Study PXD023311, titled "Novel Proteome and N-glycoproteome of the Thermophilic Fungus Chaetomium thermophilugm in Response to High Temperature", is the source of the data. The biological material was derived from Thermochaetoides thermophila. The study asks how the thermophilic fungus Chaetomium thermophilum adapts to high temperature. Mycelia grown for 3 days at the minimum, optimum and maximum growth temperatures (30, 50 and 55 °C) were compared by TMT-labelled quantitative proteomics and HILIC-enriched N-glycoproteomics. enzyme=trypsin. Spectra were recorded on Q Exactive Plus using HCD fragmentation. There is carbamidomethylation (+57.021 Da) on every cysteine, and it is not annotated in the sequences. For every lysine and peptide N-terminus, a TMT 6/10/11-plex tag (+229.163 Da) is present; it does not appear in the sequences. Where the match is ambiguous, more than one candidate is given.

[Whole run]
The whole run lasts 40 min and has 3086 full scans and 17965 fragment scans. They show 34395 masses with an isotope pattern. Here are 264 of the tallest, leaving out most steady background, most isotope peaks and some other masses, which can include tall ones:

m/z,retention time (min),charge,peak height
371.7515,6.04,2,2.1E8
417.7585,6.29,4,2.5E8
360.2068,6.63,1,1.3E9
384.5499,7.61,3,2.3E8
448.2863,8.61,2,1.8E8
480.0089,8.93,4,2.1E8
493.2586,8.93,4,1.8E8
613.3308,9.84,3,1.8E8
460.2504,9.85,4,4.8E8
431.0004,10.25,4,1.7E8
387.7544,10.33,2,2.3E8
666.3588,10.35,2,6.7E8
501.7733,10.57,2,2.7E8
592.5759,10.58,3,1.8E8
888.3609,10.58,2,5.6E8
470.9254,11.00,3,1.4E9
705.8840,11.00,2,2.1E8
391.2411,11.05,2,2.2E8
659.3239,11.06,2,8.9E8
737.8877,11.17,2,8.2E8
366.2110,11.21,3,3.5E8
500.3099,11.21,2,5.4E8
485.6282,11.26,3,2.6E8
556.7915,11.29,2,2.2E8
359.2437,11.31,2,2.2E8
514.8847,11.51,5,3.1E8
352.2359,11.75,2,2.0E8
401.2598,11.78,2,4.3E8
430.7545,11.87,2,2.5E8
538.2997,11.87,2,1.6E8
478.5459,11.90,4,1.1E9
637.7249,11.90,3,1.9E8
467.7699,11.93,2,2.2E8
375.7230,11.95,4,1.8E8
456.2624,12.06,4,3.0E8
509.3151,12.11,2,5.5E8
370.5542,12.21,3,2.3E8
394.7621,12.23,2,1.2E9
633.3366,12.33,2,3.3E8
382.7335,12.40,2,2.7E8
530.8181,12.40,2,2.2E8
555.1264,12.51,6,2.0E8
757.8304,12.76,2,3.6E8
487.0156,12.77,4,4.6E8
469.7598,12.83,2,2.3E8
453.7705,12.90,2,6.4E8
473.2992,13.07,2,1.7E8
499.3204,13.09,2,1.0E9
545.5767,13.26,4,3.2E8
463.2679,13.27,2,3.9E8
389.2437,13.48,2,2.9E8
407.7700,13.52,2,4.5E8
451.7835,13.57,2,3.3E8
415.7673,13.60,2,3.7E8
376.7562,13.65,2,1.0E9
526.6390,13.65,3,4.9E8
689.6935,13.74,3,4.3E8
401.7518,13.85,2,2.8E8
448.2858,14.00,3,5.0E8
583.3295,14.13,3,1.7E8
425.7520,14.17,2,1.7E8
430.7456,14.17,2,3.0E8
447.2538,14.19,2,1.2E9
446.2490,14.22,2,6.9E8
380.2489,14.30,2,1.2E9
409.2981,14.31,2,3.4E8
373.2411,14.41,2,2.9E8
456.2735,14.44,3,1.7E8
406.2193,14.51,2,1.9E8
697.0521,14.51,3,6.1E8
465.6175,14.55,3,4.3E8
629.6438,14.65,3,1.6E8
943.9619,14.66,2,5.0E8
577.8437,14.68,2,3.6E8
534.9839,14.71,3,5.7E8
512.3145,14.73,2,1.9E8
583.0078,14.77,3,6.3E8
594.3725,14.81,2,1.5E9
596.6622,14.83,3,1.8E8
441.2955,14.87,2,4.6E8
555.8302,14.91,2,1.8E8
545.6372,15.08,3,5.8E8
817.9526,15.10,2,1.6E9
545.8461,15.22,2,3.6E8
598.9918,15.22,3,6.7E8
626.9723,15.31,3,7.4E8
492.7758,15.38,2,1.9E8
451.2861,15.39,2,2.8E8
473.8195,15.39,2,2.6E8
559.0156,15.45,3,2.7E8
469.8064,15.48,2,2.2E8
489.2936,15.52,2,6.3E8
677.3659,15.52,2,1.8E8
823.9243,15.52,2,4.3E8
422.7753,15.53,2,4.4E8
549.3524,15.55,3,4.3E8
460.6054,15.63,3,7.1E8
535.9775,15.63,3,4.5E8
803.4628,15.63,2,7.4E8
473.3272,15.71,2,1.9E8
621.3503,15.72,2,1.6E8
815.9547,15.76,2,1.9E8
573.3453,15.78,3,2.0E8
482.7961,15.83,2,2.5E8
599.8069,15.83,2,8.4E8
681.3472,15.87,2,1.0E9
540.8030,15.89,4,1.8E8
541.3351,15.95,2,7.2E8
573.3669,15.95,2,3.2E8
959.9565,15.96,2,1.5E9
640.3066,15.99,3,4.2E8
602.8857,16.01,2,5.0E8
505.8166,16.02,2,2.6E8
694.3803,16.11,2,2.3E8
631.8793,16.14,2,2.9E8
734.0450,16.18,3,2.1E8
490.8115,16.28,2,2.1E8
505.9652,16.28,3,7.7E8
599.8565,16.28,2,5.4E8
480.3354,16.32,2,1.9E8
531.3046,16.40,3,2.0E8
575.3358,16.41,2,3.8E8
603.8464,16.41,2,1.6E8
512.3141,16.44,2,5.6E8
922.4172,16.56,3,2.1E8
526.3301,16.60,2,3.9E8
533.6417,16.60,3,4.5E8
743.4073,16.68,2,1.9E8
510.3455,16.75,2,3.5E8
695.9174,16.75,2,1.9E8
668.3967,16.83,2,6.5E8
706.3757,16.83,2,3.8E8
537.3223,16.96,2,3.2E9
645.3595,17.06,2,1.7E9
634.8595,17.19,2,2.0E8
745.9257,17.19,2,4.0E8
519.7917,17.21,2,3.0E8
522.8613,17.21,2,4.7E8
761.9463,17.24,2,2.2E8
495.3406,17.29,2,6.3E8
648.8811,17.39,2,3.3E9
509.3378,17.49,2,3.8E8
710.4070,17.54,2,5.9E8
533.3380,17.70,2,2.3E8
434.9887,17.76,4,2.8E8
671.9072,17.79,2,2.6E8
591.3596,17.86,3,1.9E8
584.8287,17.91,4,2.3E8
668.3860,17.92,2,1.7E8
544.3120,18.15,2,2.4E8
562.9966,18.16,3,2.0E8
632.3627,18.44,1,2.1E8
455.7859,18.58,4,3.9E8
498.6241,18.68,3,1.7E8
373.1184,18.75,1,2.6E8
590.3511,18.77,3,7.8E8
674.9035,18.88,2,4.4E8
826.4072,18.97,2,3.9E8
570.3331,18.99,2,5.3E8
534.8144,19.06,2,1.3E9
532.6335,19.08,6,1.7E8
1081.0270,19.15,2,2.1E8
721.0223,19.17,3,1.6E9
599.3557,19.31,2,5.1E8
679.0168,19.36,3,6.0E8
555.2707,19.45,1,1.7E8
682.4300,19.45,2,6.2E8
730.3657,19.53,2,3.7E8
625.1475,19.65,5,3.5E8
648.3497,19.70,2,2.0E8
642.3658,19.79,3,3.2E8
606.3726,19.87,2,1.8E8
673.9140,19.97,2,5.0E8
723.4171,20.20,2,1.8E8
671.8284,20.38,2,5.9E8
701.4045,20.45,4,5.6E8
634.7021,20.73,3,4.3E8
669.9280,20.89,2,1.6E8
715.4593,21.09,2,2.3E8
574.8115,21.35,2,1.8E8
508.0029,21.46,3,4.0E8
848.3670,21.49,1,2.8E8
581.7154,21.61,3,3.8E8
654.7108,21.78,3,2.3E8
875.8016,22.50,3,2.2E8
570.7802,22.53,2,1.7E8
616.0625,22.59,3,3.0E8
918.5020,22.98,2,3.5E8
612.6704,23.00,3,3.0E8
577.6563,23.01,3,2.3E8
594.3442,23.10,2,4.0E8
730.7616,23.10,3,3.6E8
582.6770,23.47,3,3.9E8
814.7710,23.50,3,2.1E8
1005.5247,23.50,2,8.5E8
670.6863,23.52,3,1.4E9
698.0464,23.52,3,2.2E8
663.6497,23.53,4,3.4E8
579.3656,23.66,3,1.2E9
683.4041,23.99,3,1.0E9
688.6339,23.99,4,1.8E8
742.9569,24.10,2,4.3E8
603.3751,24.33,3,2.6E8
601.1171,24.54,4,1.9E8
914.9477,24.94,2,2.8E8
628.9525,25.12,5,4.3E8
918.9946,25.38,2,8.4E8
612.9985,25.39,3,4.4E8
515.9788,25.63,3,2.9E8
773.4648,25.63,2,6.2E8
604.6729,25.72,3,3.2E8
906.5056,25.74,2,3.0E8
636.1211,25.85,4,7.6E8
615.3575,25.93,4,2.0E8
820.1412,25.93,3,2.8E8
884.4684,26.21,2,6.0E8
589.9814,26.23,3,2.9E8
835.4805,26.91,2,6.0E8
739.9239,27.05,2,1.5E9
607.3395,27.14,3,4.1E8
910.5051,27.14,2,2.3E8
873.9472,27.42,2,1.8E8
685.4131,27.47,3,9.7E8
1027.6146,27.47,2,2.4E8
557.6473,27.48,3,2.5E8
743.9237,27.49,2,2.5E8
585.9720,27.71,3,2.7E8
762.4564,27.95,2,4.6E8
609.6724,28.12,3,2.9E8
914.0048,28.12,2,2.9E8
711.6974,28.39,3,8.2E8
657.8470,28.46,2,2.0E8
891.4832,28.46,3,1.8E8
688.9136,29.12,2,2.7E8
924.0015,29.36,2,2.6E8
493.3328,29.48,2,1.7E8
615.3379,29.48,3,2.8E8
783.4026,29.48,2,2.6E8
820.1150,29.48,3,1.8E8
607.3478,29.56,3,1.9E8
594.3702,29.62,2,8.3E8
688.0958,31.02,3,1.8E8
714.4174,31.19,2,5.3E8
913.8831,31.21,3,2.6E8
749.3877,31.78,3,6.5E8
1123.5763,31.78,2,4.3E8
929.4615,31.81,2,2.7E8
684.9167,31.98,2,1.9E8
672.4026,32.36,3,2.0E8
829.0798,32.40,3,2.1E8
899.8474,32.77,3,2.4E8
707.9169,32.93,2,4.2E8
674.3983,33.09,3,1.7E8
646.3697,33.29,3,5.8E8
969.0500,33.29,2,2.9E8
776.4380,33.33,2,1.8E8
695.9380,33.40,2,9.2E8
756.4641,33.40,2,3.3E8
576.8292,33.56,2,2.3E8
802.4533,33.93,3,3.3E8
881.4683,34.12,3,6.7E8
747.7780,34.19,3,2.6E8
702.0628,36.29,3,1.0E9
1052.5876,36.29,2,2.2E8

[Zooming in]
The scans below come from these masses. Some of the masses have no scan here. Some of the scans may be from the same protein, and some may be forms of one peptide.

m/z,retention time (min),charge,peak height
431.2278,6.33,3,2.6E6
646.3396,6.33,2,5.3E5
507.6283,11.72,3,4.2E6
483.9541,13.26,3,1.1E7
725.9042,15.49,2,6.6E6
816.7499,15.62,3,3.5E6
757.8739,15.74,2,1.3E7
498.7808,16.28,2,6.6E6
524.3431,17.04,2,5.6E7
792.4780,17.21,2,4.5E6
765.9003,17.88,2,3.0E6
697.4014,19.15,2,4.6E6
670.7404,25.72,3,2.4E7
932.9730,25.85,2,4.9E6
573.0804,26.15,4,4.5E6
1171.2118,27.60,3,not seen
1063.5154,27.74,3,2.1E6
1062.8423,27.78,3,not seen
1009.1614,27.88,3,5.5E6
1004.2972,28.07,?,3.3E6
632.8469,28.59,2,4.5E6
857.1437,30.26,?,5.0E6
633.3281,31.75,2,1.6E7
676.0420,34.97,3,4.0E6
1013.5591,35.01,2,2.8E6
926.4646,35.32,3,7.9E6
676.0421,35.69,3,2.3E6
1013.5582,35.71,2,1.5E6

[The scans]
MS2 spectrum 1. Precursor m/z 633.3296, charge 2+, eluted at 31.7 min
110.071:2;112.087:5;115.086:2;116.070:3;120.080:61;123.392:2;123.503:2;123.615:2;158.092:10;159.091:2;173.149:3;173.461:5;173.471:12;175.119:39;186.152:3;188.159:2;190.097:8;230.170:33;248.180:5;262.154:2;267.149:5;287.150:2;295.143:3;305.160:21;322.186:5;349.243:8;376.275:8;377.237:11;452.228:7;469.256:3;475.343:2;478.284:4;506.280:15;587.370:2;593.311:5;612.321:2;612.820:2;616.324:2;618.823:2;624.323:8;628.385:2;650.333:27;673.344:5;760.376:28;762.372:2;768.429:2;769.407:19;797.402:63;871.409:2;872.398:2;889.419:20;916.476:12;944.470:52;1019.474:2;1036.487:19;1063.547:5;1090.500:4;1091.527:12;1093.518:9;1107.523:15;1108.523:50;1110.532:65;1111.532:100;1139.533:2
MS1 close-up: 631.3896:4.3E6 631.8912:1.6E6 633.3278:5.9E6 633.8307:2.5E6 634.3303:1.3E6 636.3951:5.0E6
Annotated peaks:
112.09 → immonium R-NH3
120.08 → immonium F
158.09 → y1-NH3
175.12 → y1
230.17 → tag ion
267.15 → int(FF-CO)
295.14 → int(FF)
305.16 → y2-NH3
322.19 → y2
349.24 → a1
377.24 → b1
452.23 → y3-NH3
469.26 → y3
478.28 → a2
506.28 → b2
593.31 → b3
616.32 → y4
624.32 → parent-H2O++
650.33 → b4
673.34 → y5
760.38 → y6
769.41 → a5
797.40 → b5
871.41 → y7-H2O
872.40 → y7-NH3
889.42 → y7
916.48 → a6
944.47 → b6
Interpretation: FESGFFFR (99%)

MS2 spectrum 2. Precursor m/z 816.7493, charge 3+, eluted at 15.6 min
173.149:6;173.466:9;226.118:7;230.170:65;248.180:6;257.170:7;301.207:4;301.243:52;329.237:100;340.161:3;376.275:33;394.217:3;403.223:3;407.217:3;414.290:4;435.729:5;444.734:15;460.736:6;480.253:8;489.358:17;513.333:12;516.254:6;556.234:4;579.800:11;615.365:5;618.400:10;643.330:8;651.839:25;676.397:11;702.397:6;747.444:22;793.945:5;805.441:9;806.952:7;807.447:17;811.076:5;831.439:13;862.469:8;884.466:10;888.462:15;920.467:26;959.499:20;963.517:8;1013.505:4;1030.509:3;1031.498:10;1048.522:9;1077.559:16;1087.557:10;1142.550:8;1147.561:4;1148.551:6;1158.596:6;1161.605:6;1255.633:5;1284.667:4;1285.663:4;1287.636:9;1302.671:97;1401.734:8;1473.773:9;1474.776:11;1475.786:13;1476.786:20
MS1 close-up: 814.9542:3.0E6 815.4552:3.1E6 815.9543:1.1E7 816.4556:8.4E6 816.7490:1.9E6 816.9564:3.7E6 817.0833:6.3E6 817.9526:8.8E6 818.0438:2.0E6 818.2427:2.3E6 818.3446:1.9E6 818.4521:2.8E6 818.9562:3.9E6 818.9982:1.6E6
Annotated peaks:
230.17 → tag ion
257.17 → y2++
301.21 → b1
376.28 → y1
394.22 → y4-H2O++
403.22 → y4++
414.29 → b2
460.74 → y5++
513.33 → y2
516.25 → y6-NH3++
615.37 → b5
676.40 → y3
702.40 → b6
805.44 → y4
811.08 → parent-NH3+++
831.44 → b7
888.46 → b8
920.47 → y5
959.50 → b9
1030.51 → y6-H2O
1031.50 → y6-NH3
1048.52 → y6
1087.56 → b10
1158.60 → b11
1161.61 → y7
1287.64 → b12
Interpretation: AIGSGSEGAQAELQN(+0.98)EYHK (99%)

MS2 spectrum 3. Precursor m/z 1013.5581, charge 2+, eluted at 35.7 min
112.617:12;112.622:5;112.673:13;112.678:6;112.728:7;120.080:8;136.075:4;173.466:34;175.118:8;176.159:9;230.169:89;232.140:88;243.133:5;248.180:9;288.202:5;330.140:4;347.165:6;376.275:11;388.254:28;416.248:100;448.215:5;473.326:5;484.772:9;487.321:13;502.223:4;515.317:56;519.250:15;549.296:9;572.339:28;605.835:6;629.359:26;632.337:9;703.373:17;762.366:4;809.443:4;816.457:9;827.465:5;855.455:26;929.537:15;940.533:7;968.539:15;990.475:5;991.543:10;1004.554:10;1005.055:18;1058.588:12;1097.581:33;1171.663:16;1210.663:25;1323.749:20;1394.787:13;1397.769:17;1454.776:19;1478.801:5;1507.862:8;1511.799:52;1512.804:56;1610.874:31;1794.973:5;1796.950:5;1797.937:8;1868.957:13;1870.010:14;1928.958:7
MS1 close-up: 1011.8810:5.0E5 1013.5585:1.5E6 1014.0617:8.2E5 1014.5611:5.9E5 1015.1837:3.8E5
Annotated peaks:
175.12 → y1
230.17 → tag ion
232.14 → y2
243.13 → int(EI)
330.14 → y3-NH3
347.17 → y3
388.25 → a1
416.25 → b1
448.22 → y4
487.32 → a2
502.22 → y5-NH3
515.32 → b2
519.25 → y5
572.34 → b3
629.36 → b4
632.34 → y6
703.37 → y7
816.46 → y8
827.47 → a6
855.46 → b6
929.54 → y9
968.54 → b7
1004.55 → parent-H2O++
1005.06 → parent-NH3++
1058.59 → y10
1097.58 → b8
1171.66 → y11
1210.66 → b9
1323.75 → b10
1394.79 → b11
1397.77 → y13
1454.78 → y14
1507.86 → b12
1511.80 → y15
1512.80 → y15 M+1
1610.87 → y16
1794.97 → b15
Interpretation: WVGGPEIELIAIATN(+0.98)GR (99%)

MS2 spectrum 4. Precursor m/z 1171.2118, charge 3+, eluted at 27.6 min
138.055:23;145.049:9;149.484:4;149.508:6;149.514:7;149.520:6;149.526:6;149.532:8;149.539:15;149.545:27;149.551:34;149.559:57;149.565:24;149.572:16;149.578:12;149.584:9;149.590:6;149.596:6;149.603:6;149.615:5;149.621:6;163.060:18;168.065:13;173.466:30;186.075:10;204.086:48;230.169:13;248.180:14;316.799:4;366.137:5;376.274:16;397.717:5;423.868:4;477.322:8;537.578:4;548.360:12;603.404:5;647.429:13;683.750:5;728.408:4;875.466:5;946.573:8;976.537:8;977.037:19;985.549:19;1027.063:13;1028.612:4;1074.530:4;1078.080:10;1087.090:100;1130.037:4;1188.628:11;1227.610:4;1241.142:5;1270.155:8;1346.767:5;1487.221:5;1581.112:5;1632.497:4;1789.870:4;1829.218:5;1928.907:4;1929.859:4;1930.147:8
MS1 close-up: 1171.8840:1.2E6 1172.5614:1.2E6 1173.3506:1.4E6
Annotated peaks:
138.06 → oxonium HexNAc fragment
168.07 → oxonium HexNAc-2H2O
186.08 → oxonium HexNAc-H2O
204.09 → oxonium HexNAc
230.17 → tag ion
366.14 → oxonium HexHexNAc
376.27 → y1
477.32 → y2
548.36 → y3
647.43 → y4
946.57 → y7
985.55 → Y0++
1087.09 → Y1++
1188.63 → Y2++
Interpretation: GVFN(+1540.53)FTEGEIVATK with an M+1 precursor (90%)

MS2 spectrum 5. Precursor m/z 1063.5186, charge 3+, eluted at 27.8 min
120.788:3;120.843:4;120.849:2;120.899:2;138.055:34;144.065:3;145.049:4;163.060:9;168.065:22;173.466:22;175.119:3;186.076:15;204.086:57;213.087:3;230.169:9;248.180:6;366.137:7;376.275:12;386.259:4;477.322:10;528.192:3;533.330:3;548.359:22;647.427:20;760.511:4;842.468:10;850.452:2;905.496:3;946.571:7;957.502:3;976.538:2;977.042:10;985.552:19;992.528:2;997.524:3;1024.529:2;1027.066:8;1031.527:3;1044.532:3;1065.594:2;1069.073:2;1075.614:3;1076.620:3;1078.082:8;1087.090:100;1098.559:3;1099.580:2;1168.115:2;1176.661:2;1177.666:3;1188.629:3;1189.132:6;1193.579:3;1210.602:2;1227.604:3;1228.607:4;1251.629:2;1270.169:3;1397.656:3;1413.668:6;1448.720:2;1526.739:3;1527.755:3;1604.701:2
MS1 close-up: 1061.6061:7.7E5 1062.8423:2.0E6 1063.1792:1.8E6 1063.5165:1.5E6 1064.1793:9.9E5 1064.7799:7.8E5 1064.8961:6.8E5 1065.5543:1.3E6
Annotated peaks:
138.06 → oxonium HexNAc fragment
144.07 → oxonium HexNAc fragment
168.07 → oxonium HexNAc-2H2O
186.08 → oxonium HexNAc-H2O
204.09 → oxonium HexNAc
230.17 → tag ion
366.14 → oxonium HexHexNAc
376.28 → y1
386.26 → b2
477.32 → y2
528.19 → oxonium Hex2HexNAc
533.33 → b3
548.36 → y3
647.43 → y4
760.51 → y5
842.47 → y13++
946.57 → y7
985.55 → Y0++
1024.53 → b7
1075.61 → y8
1076.62 → y8 M+1
1087.09 → Y1++
1176.66 → y9
1177.67 → y9 M+1
1188.63 → Y2++
1189.13 → Y2++ M+1
1193.58 → b9-NH3
1210.60 → b9
Interpretation: GVFN(+1216.42)FTEGEIVATK with an M+2 precursor (90%)

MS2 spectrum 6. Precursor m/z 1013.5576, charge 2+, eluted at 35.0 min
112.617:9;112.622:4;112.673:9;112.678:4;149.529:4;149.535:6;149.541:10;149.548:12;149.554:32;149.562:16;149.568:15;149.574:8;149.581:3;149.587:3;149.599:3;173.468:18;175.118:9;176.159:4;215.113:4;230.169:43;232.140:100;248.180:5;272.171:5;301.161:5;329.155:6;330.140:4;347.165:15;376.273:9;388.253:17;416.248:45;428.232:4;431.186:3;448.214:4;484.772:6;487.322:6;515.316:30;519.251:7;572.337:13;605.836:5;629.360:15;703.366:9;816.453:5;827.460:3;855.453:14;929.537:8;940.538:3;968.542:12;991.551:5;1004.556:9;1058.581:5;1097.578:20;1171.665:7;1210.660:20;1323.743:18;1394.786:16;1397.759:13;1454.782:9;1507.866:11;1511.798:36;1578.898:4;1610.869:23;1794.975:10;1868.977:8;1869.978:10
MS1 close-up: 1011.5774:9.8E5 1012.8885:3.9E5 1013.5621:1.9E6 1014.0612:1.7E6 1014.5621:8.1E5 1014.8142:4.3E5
Same precursor as scan 3. Recurring here: scan 3's y8, y9, y10, y11, y13, y14, y15 and y16.
Annotated peaks:
175.12 → y1
215.11 → y2-NH3
230.17 → tag ion
232.14 → y2
329.16 → y3-H2O
330.14 → y3-NH3
347.17 → y3
388.25 → a1
416.25 → b1
431.19 → y4-NH3
448.21 → y4
487.32 → a2
515.32 → b2
519.25 → y5
572.34 → b3
629.36 → b4
703.37 → y7
816.45 → y8
827.46 → a6
855.45 → b6
929.54 → y9
940.54 → a7
968.54 → b7
1004.56 → parent-H2O++
1058.58 → y10
1097.58 → b8
1171.67 → y11
1210.66 → b9
1323.74 → b10
1394.79 → b11
1397.76 → y13
1454.78 → y14
1507.87 → b12
1511.80 → y15
1578.90 → b13
1610.87 → y16
1794.98 → b15
Interpretation: WVGGPEIELIAIATN(+0.98)GR (99%)

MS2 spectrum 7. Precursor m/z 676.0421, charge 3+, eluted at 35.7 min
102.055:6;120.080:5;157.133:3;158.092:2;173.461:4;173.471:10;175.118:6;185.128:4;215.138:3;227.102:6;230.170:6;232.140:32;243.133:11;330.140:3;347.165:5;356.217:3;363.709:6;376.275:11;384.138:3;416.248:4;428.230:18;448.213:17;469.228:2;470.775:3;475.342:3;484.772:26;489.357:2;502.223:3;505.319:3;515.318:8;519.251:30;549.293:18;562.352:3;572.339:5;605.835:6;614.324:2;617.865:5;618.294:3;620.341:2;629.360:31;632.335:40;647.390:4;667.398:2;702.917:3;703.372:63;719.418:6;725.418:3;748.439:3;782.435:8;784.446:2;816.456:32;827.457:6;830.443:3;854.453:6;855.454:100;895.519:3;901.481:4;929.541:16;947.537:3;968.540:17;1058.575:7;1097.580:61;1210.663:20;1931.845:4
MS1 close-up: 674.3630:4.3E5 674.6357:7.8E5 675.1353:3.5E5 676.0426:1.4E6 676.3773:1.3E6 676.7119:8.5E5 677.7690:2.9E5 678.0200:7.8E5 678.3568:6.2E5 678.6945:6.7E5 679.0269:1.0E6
Same neutral mass as scan 3, at another charge and at about the same time. The peaks in common include that scan's y3, y4, y5, y6, y7, y8, y9 and y10.
Annotated peaks:
102.06 → immonium E
157.13 → int(IA-CO)
158.09 → y1-NH3
175.12 → y1
185.13 → int(IA)
215.14 → int(EI-CO)
227.10 → int(PE)
230.17 → tag ion
232.14 → y2
243.13 → int(EI)
330.14 → y3-NH3
347.17 → y3
356.22 → int(IEL)
416.25 → b1
448.21 → y4
469.23 → int(PEIE)
502.22 → y5-NH3
515.32 → b2
519.25 → y5
572.34 → b3
614.32 → y6-H2O
629.36 → b4
632.34 → y6
703.37 → y7
816.46 → y8
827.46 → a6
855.45 → b6
929.54 → y9
968.54 → b7
1058.58 → y10
1097.58 → b8
1210.66 → b9
Interpretation: WVGGPEIELIAIATN(+0.98)GR (99%)

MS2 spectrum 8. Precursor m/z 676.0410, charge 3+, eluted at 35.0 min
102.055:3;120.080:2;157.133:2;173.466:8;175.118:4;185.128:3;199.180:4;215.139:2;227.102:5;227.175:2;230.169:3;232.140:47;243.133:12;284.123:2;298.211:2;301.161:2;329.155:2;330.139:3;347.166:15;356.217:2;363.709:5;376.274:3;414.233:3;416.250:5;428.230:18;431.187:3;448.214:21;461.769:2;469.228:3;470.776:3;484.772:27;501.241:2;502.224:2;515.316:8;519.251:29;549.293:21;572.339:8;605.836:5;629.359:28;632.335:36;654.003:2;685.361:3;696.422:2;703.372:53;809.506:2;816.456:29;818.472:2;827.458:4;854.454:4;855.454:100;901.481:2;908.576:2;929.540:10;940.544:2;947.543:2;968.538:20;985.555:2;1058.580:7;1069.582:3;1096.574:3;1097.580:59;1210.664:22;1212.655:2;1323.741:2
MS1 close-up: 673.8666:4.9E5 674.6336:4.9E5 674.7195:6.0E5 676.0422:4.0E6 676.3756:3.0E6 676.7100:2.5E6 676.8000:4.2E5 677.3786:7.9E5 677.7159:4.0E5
Same neutral mass as scan 3, at another charge. Shared peaks include scan 3's y3, y4, y5, y6, y7, y8, y9 and y10.
Annotated peaks:
102.06 → immonium E
157.13 → int(IA-CO)
175.12 → y1
185.13 → int(IA)
199.18 → int(LI-CO)
215.14 → int(EI-CO)
227.10 → int(PE)
227.18 → int(LI)
230.17 → tag ion
232.14 → y2
243.13 → int(EI)
284.12 → int(GPE)
298.21 → int(LIA)
329.16 → y3-H2O
330.14 → y3-NH3
347.17 → y3
356.22 → int(IEL)
416.25 → b1
431.19 → y4-NH3
448.21 → y4
469.23 → int(PEIE)
501.24 → y5-H2O
502.22 → y5-NH3
515.32 → b2
519.25 → y5
572.34 → b3
629.36 → b4
632.34 → y6
685.36 → y7-H2O
703.37 → y7
816.46 → y8
827.46 → a6
855.45 → b6
929.54 → y9
940.54 → a7
968.54 → b7
1058.58 → y10
1069.58 → a8
1097.58 → b8
1210.66 → b9
1323.74 → b10
Interpretation: WVGGPEIELIAIATN(+0.98)GR (99%)

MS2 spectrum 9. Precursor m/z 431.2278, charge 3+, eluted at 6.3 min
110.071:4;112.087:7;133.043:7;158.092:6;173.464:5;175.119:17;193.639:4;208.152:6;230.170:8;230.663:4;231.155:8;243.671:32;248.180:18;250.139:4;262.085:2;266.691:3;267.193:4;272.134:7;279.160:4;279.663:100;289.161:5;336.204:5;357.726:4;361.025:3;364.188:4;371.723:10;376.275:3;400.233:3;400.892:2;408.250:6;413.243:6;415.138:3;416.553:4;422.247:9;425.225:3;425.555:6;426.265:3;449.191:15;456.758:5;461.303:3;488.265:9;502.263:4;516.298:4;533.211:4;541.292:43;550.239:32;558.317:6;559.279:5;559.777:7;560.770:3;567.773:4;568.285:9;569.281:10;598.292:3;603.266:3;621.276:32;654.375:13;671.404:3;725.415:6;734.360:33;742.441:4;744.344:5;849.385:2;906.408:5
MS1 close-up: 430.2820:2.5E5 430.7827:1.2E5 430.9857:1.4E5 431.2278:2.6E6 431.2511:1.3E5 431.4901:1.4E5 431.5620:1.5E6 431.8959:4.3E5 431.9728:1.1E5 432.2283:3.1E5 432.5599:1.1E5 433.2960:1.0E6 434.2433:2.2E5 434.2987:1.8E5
Annotated peaks:
112.09 → immonium R-NH3
133.04 → immonium C(cam)
158.09 → y1-NH3
175.12 → y1
193.64 → b1++
230.17 → tag ion
262.09 → int(TC)
272.13 → y2-NH3
279.66 → b3++
289.16 → y2
336.20 → b4++
371.72 → b5++
413.24 → b6-H2O++
422.25 → b6++
425.23 → parent-H2O+++
425.56 → parent-NH3+++
426.27 → b2-NH3
449.19 → y3
502.26 → b7++
533.21 → y4-NH3
541.29 → b3-NH3
550.24 → y4
558.32 → b3
559.28 → b8++
559.78 → b8++ M+1
603.27 → y5-H2O
621.28 → y5
654.38 → b4-NH3
671.40 → b4
725.42 → b5-NH3
734.36 → y6
742.44 → b5
849.39 → y7
906.41 → y8
Interpretation: RGDIATCNR (99%)

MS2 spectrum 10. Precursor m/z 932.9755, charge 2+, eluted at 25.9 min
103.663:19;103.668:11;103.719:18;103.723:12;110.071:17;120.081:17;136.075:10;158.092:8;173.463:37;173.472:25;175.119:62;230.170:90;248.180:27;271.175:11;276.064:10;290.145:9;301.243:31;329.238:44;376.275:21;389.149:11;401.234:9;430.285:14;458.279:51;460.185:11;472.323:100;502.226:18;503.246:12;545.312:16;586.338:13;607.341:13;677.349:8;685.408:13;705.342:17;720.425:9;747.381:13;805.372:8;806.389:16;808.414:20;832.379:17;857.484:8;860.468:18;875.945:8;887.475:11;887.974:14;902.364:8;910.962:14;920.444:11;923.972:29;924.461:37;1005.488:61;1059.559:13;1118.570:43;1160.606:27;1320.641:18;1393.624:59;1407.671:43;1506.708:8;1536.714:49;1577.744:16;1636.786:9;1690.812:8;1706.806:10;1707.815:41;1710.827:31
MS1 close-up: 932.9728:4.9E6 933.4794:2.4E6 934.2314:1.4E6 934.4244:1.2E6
Annotated peaks:
158.09 → y1-NH3
175.12 → y1
230.17 → tag ion
271.18 → y2-NH3
276.06 → int(CD)
301.24 → a1
329.24 → b1
389.15 → int(ICD)
430.29 → a2
458.28 → b2
460.19 → int(AICD)
472.32 → y4
545.31 → b3
677.35 → a4
705.34 → b4
747.38 → y6
806.39 → b5
860.47 → y7
923.97 → parent-H2O++
924.46 → parent-NH3++
1005.49 → b7
1059.56 → y9
1118.57 → b8
1160.61 → y10
1320.64 → y11
1393.62 → b10
1407.67 → y12
1506.71 → b11
1536.71 → y13
1577.74 → b12
Interpretation: VESCTQAICDLALR (99%)

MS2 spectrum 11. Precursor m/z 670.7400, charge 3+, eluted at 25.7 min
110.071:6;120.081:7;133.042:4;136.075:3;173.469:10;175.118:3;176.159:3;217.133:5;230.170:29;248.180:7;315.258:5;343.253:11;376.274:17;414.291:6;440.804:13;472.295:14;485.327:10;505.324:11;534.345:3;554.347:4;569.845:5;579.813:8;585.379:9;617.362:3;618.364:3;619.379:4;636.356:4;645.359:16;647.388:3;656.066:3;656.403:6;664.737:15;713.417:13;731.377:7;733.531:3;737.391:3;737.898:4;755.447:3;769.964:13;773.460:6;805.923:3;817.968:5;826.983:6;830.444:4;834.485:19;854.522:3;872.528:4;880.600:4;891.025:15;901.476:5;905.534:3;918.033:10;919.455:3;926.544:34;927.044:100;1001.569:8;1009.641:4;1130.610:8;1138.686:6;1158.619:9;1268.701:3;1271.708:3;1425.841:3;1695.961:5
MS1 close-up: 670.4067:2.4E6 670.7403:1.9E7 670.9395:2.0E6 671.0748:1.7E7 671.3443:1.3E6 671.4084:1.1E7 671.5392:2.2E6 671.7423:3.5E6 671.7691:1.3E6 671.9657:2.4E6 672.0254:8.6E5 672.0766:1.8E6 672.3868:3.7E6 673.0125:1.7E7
Annotated peaks:
120.08 → immonium F
230.17 → tag ion
315.26 → a1
343.25 → b1
376.27 → y1
440.80 → y3++
472.30 → b2
505.32 → y4++
569.85 → y5++
585.38 → b3
619.38 → y6++
664.74 → parent-H2O+++
713.42 → y8++
733.53 → y2
755.45 → b5-H2O
769.96 → y9++
773.46 → b5
817.97 → b10++
834.49 → y10++
854.52 → b6-H2O
872.53 → b6
880.60 → y3
1001.57 → b7
1009.64 → y4
1130.61 → b8
1138.69 → y5
1425.84 → y8
Interpretation: LEISTVEEFKK (99%)

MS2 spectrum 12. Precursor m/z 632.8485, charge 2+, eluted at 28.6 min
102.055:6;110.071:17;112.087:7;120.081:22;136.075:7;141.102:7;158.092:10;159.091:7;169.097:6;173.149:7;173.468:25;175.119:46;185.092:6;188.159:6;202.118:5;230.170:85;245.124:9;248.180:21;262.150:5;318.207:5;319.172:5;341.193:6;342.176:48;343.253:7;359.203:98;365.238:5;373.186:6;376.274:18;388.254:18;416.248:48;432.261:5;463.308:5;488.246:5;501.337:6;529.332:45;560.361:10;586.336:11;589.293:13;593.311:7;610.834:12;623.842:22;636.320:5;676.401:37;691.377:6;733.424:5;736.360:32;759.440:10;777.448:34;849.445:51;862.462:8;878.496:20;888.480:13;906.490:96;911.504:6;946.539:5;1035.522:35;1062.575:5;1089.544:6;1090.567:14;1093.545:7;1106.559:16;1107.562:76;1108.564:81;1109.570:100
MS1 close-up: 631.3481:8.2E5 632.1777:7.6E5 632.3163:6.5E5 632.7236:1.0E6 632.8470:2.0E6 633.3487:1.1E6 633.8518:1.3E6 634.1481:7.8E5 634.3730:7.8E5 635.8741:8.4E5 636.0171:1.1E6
Annotated peaks:
102.06 → immonium E
112.09 → immonium R-NH3
120.08 → immonium F
158.09 → y1-NH3
159.09 → immonium W
175.12 → y1
185.09 → int(PS)
230.17 → tag ion
245.12 → y2-NH3
262.15 → y2
341.19 → y3-H2O
342.18 → y3-NH3
359.20 → y3
388.25 → a1
416.25 → b1
488.25 → y4
501.34 → a2
529.33 → b2
589.29 → y5
623.84 → parent-H2O++
676.40 → b3
736.36 → y6
759.44 → b4-H2O
777.45 → b4
849.45 → y7
878.50 → a5
888.48 → b5-H2O
906.49 → b5
1062.58 → a7
1090.57 → b7
Interpretation: WLFTEPSR (99%)

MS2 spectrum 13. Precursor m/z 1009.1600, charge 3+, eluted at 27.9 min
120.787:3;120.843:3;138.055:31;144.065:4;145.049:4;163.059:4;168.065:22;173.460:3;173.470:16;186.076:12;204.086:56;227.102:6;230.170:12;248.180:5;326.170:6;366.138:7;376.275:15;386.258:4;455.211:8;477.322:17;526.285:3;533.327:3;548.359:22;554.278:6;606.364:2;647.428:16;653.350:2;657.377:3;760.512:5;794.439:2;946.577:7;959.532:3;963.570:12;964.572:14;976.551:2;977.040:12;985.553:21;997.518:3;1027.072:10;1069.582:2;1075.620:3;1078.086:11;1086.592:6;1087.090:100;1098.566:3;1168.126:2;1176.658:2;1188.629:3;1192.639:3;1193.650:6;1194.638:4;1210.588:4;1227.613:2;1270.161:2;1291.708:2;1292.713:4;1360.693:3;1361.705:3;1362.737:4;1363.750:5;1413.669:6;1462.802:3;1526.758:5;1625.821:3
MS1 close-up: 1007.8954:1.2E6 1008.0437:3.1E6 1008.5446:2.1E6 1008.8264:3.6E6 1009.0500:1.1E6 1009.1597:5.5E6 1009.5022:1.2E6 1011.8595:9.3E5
Annotated peaks:
138.06 → oxonium HexNAc fragment
144.07 → oxonium HexNAc fragment
168.07 → oxonium HexNAc-2H2O
186.08 → oxonium HexNAc-H2O
204.09 → oxonium HexNAc
230.17 → tag ion
366.14 → oxonium HexHexNAc
376.28 → y1
386.26 → b2
477.32 → y2
533.33 → b3
548.36 → y3
647.43 → y4
760.51 → y5
794.44 → b5
946.58 → y7
985.55 → Y0++
1075.62 → y8
1087.09 → Y1++
1176.66 → y9
1188.63 → Y2++
1210.59 → b9
Interpretation: GVFN(+1054.37)FTEGEIVATK with an M+1 precursor (90%)

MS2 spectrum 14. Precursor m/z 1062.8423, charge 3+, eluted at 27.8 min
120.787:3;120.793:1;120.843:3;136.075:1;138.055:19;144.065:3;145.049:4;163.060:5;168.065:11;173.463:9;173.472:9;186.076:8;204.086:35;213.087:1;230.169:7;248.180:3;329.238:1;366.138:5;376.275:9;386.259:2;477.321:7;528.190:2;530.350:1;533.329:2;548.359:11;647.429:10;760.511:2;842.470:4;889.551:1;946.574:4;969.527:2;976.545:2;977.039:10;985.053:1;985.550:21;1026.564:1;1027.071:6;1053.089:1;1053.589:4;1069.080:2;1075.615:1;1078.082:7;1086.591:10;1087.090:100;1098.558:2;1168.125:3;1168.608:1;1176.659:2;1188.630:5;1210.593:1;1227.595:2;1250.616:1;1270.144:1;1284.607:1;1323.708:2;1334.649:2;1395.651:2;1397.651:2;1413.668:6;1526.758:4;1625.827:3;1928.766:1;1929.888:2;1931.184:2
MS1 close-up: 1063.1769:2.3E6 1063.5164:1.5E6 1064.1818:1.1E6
Annotated peaks:
138.06 → oxonium HexNAc fragment
144.07 → oxonium HexNAc fragment
168.07 → oxonium HexNAc-2H2O
186.08 → oxonium HexNAc-H2O
204.09 → oxonium HexNAc
230.17 → tag ion
366.14 → oxonium HexHexNAc
376.28 → y1
386.26 → b2
477.32 → y2
528.19 → oxonium Hex2HexNAc
530.35 → y3-H2O
533.33 → b3
548.36 → y3
647.43 → y4
760.51 → y5
889.55 → y6
946.57 → y7
985.55 → Y0++
1075.62 → y8
1087.09 → Y1++
1176.66 → y9
1188.63 → Y2++
1210.59 → b9
Interpretation: GVFN(+1216.42)FTEGEIVATK (90%)

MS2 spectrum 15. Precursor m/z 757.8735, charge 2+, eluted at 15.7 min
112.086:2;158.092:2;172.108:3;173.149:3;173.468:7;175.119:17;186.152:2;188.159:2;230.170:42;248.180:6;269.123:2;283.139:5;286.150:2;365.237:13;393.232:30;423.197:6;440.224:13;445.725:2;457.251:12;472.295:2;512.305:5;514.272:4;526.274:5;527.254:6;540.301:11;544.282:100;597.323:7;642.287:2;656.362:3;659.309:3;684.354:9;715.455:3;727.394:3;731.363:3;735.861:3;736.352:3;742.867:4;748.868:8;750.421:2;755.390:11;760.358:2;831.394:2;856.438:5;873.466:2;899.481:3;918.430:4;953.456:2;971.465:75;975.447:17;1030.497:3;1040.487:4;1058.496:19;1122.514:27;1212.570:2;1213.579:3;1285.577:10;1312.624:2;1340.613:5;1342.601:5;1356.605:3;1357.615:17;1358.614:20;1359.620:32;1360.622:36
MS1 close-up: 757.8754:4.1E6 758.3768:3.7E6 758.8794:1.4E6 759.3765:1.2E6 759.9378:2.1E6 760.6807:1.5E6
Annotated peaks:
112.09 → immonium R-NH3
158.09 → y1-NH3
175.12 → y1
230.17 → tag ion
283.14 → int(PGQ)
286.15 → y2-NH3
365.24 → a1
393.23 → b1
440.22 → y4-NH3
457.25 → y4
512.31 → a2
526.27 → y5-H2O
527.25 → y5-NH3
540.30 → b2
544.28 → y5
597.32 → b3
642.29 → y6-NH3
656.36 → a4
659.31 → y6
684.35 → b4
727.39 → a5
748.87 → parent-H2O++
755.39 → b5
760.36 → y7
831.39 → y8
856.44 → b6
918.43 → y9
953.46 → b7-H2O
971.47 → b7
975.45 → y10
1030.50 → a8
1040.49 → b8-H2O
1058.50 → b8
1122.51 → y11
1212.57 → b10
1213.58 → b10 M+1
Interpretation: YFGSATDSPGQR (99%)

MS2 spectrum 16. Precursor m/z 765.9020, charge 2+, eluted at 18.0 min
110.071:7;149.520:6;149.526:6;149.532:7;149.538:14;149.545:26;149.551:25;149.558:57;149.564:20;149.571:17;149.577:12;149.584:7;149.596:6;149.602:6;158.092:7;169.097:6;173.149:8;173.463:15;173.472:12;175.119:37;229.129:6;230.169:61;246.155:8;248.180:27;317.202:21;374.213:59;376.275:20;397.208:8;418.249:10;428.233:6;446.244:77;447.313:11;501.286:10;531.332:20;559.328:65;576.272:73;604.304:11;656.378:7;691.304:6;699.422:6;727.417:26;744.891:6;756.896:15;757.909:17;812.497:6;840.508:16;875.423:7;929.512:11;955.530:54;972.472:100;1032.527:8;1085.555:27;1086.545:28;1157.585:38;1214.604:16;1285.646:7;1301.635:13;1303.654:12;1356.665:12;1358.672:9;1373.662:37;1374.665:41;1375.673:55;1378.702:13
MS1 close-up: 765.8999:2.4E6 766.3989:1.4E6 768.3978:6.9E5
Annotated peaks:
158.09 → y1-NH3
169.10 → int(PA)
175.12 → y1
229.13 → y2-NH3
230.17 → tag ion
246.16 → y2
317.20 → b1
374.21 → y3
397.21 → int(PALD)
418.25 → a2
428.23 → b2-H2O
446.24 → b2
531.33 → a3
559.33 → b3
576.27 → y5
656.38 → b4
691.30 → y6
699.42 → a5
727.42 → b5
756.90 → parent-H2O++
840.51 → b6
875.42 → y8
955.53 → b7
972.47 → y9
1085.56 → y10
1157.59 → b9
1214.60 → y11
1285.65 → b10
Interpretation: SELPALDSDQAR (99%)

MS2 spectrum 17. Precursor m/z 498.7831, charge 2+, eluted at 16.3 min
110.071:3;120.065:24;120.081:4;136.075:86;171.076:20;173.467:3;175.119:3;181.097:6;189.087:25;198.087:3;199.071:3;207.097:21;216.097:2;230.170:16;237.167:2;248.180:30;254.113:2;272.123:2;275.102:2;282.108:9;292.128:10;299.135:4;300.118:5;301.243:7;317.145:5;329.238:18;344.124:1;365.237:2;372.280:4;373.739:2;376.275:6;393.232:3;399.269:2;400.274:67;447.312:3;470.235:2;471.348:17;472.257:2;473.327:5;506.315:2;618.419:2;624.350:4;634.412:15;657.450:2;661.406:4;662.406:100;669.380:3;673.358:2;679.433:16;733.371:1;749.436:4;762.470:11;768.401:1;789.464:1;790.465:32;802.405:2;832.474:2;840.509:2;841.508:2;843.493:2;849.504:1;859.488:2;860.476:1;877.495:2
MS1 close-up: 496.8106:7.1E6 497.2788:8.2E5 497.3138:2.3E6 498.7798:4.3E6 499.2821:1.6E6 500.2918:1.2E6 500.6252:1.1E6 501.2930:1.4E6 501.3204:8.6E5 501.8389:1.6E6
Annotated peaks:
120.07 → y1
136.08 → immonium Y
189.09 → y2-H2O
198.09 → int(QS-H2O)
207.10 → y2
216.10 → int(QS)
230.17 → tag ion
292.13 → int(YQ)
301.24 → a1
317.15 → y3-H2O
329.24 → b1
372.28 → a2
400.27 → b2
471.35 → a3
634.41 → a4
662.41 → b4
762.47 → a5
790.47 → b5
849.50 → a6
859.49 → b6-H2O
860.48 → b6-NH3
877.50 → b6
Interpretation: VAVYQST (55%)

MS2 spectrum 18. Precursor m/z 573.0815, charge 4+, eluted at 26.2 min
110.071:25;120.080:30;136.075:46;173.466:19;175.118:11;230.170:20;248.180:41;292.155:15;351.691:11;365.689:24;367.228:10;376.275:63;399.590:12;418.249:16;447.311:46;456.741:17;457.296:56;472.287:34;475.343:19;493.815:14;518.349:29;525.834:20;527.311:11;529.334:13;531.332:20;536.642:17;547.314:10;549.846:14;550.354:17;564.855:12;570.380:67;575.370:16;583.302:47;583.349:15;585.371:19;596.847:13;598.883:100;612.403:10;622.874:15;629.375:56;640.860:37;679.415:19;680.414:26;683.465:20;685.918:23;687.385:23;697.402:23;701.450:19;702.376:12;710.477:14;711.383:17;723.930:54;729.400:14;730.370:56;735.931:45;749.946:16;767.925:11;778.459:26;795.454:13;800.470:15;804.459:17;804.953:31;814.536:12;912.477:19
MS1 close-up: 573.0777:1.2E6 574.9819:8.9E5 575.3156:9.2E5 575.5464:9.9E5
Annotated peaks: no assignments
Interpretation: unassigned

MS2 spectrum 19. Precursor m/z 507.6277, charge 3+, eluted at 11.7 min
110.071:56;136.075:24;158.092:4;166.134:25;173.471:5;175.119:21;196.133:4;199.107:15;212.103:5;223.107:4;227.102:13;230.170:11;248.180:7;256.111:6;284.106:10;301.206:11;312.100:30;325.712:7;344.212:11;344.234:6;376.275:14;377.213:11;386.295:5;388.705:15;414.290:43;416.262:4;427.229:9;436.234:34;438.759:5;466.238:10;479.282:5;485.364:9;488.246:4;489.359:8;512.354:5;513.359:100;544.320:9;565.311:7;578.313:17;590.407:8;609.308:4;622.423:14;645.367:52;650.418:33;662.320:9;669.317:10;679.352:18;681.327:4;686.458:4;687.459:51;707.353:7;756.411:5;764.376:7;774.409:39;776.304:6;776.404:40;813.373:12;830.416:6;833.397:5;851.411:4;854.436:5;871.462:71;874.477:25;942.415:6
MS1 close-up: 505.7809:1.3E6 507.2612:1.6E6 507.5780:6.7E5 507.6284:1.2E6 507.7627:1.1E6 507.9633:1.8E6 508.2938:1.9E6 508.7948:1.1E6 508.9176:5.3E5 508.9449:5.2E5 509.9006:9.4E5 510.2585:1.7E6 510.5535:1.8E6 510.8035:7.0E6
Annotated peaks:
110.07 → immonium H
158.09 → y1-NH3
175.12 → y1
199.11 → int(PE-CO)
227.10 → int(PE)
230.17 → tag ion
301.21 → b1
325.71 → b4++
386.30 → a2
414.29 → b2
416.26 → y3
427.23 → y7-H2O++
436.23 → y7++
438.76 → b6++
485.36 → a3
513.36 → b3
544.32 → y4
622.42 → a4
645.37 → y5
650.42 → b4
774.41 → y6
854.44 → y7-NH3
871.46 → y7
Interpretation: AIVHPETQQLR (99%)

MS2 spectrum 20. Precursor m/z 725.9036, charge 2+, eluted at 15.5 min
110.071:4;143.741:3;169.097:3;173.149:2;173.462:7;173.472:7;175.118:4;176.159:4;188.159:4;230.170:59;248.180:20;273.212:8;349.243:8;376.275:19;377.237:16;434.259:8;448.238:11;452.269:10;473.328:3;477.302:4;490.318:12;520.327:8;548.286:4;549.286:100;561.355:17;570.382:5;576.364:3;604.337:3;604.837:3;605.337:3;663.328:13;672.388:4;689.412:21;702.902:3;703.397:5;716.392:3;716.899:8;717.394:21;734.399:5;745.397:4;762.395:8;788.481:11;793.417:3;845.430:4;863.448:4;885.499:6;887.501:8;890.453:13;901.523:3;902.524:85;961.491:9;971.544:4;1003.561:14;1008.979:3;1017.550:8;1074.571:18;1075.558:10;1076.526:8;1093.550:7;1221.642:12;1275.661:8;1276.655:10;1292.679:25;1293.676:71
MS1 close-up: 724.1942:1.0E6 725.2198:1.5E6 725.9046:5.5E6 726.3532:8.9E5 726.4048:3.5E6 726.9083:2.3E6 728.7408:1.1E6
Annotated peaks:
230.17 → tag ion
349.24 → a1
376.28 → y1
377.24 → b1
434.26 → b2
490.32 → y2
549.29 → b3
561.36 → y3
663.33 → b4
672.39 → y4-NH3
689.41 → y4
716.90 → parent-H2O++
717.39 → parent-NH3++
734.40 → a5
762.40 → b5
788.48 → y5
885.50 → y6-NH3
890.45 → b6
902.52 → y6
961.49 → b7
1017.55 → y7
1074.57 → y8
Interpretation: FGN(+0.98)NVQANK (99%)

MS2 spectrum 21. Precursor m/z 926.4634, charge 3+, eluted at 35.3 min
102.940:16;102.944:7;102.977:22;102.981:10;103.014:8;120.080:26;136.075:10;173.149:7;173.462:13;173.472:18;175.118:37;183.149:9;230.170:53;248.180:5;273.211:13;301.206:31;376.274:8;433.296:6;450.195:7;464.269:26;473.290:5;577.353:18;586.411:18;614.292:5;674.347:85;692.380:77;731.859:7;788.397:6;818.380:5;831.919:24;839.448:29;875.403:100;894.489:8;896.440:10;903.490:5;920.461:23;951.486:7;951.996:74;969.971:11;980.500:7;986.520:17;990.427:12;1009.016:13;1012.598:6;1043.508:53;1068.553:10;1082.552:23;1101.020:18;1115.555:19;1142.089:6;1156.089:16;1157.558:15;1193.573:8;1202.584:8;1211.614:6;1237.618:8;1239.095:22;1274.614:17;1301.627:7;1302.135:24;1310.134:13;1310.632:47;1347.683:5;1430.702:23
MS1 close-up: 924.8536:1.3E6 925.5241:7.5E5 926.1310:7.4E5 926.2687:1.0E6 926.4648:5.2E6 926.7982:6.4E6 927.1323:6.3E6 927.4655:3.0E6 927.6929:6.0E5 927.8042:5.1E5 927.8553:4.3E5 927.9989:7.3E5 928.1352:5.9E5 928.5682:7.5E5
Annotated peaks:
120.08 → immonium F
136.08 → immonium Y
175.12 → y1
230.17 → tag ion
273.21 → a1
301.21 → b1
450.20 → y3-NH3
464.27 → b2
473.29 → int(DK)
577.35 → b3
614.29 → y4
674.35 → y9++
692.38 → b4
731.86 → y10++
788.40 → y11++
818.38 → y6
831.92 → y12++
839.45 → b5
875.40 → y7
894.49 → b11++
896.44 → y13++
920.46 → parent-H2O+++
952.00 → b12++
969.97 → y14++
980.50 → b13++
986.52 → b6
990.43 → y8
1009.02 → b14++
1043.51 → y15++
1082.55 → b15++
1101.02 → y16++
1115.56 → b7
1156.09 → b16++
1157.56 → y17++
1202.58 → b8
1237.62 → b17++
1239.10 → y18++
1302.14 → b18++
1347.68 → y9
1430.70 → b10
Interpretation: AYLDFFESLDKDGGFFYER (99%)

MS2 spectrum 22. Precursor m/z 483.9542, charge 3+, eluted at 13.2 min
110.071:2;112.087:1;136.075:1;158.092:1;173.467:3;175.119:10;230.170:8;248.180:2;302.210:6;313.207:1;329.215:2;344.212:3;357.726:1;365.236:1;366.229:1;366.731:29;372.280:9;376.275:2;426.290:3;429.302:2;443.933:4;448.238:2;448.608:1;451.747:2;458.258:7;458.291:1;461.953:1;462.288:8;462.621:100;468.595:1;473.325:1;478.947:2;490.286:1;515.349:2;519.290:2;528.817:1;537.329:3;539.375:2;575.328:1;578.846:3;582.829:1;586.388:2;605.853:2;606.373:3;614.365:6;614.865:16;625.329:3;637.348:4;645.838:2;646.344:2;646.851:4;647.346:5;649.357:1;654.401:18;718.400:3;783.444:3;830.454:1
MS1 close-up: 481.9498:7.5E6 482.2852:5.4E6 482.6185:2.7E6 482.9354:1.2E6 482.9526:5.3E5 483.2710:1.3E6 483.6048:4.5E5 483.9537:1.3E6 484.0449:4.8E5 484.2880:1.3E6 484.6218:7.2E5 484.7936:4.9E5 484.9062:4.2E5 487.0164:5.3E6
Annotated peaks:
112.09 → immonium R-NH3
158.09 → y1-NH3
175.12 → y1
230.17 → tag ion
302.21 → y3++
357.73 → y4-H2O++
366.73 → y4++
426.29 → b2-CH4SO
462.62 → parent-CH4SO+++
490.29 → b2
515.35 → y2-NH3
528.82 → y7-NH3++
537.33 → y7++
539.38 → b3-CH4SO
586.39 → y3-NH3
654.40 → b4-CH4SO
718.40 → b4
783.44 → b5-CH4SO
830.45 → y5-NH3
Interpretation: M(+15.99)IIDEAKR (99%)

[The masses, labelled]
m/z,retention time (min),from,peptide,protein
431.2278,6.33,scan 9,RGDIATCNR,Uncharacterized protein (G0S5W6)
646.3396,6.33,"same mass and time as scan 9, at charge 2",RGDIATCNR,Uncharacterized protein (G0S5W6)
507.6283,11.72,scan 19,AIVHPETQQLR,Uncharacterized protein (G0S5W6)
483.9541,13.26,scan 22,M(+15.99)IIDEAKR,T-complex protein 1 subunit epsilon (G0S918)
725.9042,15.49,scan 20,FGN(+0.98)NVQANK,"Endo-1,3(4)-beta-glucanase-like protein (G0S9V7)"
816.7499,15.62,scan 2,AIGSGSEGAQAELQN(+0.98)EYHK,Proteasome alpha-type subunits domain-containing protein (G0S8E5)
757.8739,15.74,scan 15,YFGSATDSPGQR,Beta-xylanase (G0S8P5)
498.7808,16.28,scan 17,VAVYQST (uncertain),"Endo-1,3(4)-beta-glucanase-like protein (G0S9V7), if the peptide is right"
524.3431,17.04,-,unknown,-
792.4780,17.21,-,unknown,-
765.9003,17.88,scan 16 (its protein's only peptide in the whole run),SELPALDSDQAR,Trafficking protein particle complex subunit 11 domain-containing protein (G0SAM9) (rests on one peptide)
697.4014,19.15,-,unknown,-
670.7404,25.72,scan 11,LEISTVEEFKK,T-complex protein 1 subunit epsilon (G0S918)
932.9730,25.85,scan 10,VESCTQAICDLALR,Proteasome alpha-type subunits domain-containing protein (G0S8E5)
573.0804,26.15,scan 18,unknown,-
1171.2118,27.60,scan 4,GVFN(+1540.53)FTEGEIVATK with an M+1 precursor,Beta-xylanase (G0S8P5)
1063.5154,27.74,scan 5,GVFN(+1216.42)FTEGEIVATK with an M+2 precursor,Beta-xylanase (G0S8P5)
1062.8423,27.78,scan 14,GVFN(+1216.42)FTEGEIVATK,Beta-xylanase (G0S8P5)
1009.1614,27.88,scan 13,GVFN(+1054.37)FTEGEIVATK with an M+1 precursor,Beta-xylanase (G0S8P5)
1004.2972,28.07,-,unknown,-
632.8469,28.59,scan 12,WLFTEPSR,Beta-xylanase (G0S8P5)
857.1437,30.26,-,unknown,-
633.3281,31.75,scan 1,FESGFFFR,"Alpha-1,2-mannosyltransferase-like protein (G0S7Q1)"
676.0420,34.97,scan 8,WVGGPEIELIAIATN(+0.98)GR,T-complex protein 1 subunit epsilon (G0S918)
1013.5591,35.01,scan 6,WVGGPEIELIAIATN(+0.98)GR,T-complex protein 1 subunit epsilon (G0S918)
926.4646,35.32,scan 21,AYLDFFESLDKDGGFFYER,"Alpha-1,2-mannosyltransferase-like protein (G0S7Q1)"
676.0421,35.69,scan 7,WVGGPEIELIAIATN(+0.98)GR,T-complex protein 1 subunit epsilon (G0S918)
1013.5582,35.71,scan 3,WVGGPEIELIAIATN(+0.98)GR,T-complex protein 1 subunit epsilon (G0S918)

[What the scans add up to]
- Scans 1 and 21: 2 peptides of Alpha-1,2-mannosyltransferase-like protein (CTHT_0037130, G0S7Q1, Chaetomium thermophilum). These scans cover residues 231-238 and 345-363 of its 447 residues.
- Scans 2 and 10: 2 peptides of Proteasome alpha-type subunits domain-containing protein (CTHT_0029600, G0S8E5, Chaetomium thermophilum). These scans cover residues 125-138 and 186-204 of its 261 residues.
- Scans 3, 6, 7, 8, 11 and 22: 3 peptides of T-complex protein 1 subunit epsilon (CTHT_0044220, G0S918, Chaetomium thermophilum). These scans cover residues 272-282, 330-346 and 399-406 of its 551 residues.
- Scans 4, 5, 12, 13, 14 and 15: 3 peptides of Beta-xylanase (CTHT_0039870, G0S8P5, Chaetomium thermophilum). These scans cover residues 41-52 and 85-106 of its 369 residues.
- Scans 9 and 19: 2 peptides of Uncharacterized protein (CTHT_0025180, G0S5W6, Chaetomium thermophilum). These scans cover residues 583-593 and 757-765 of its 796 residues.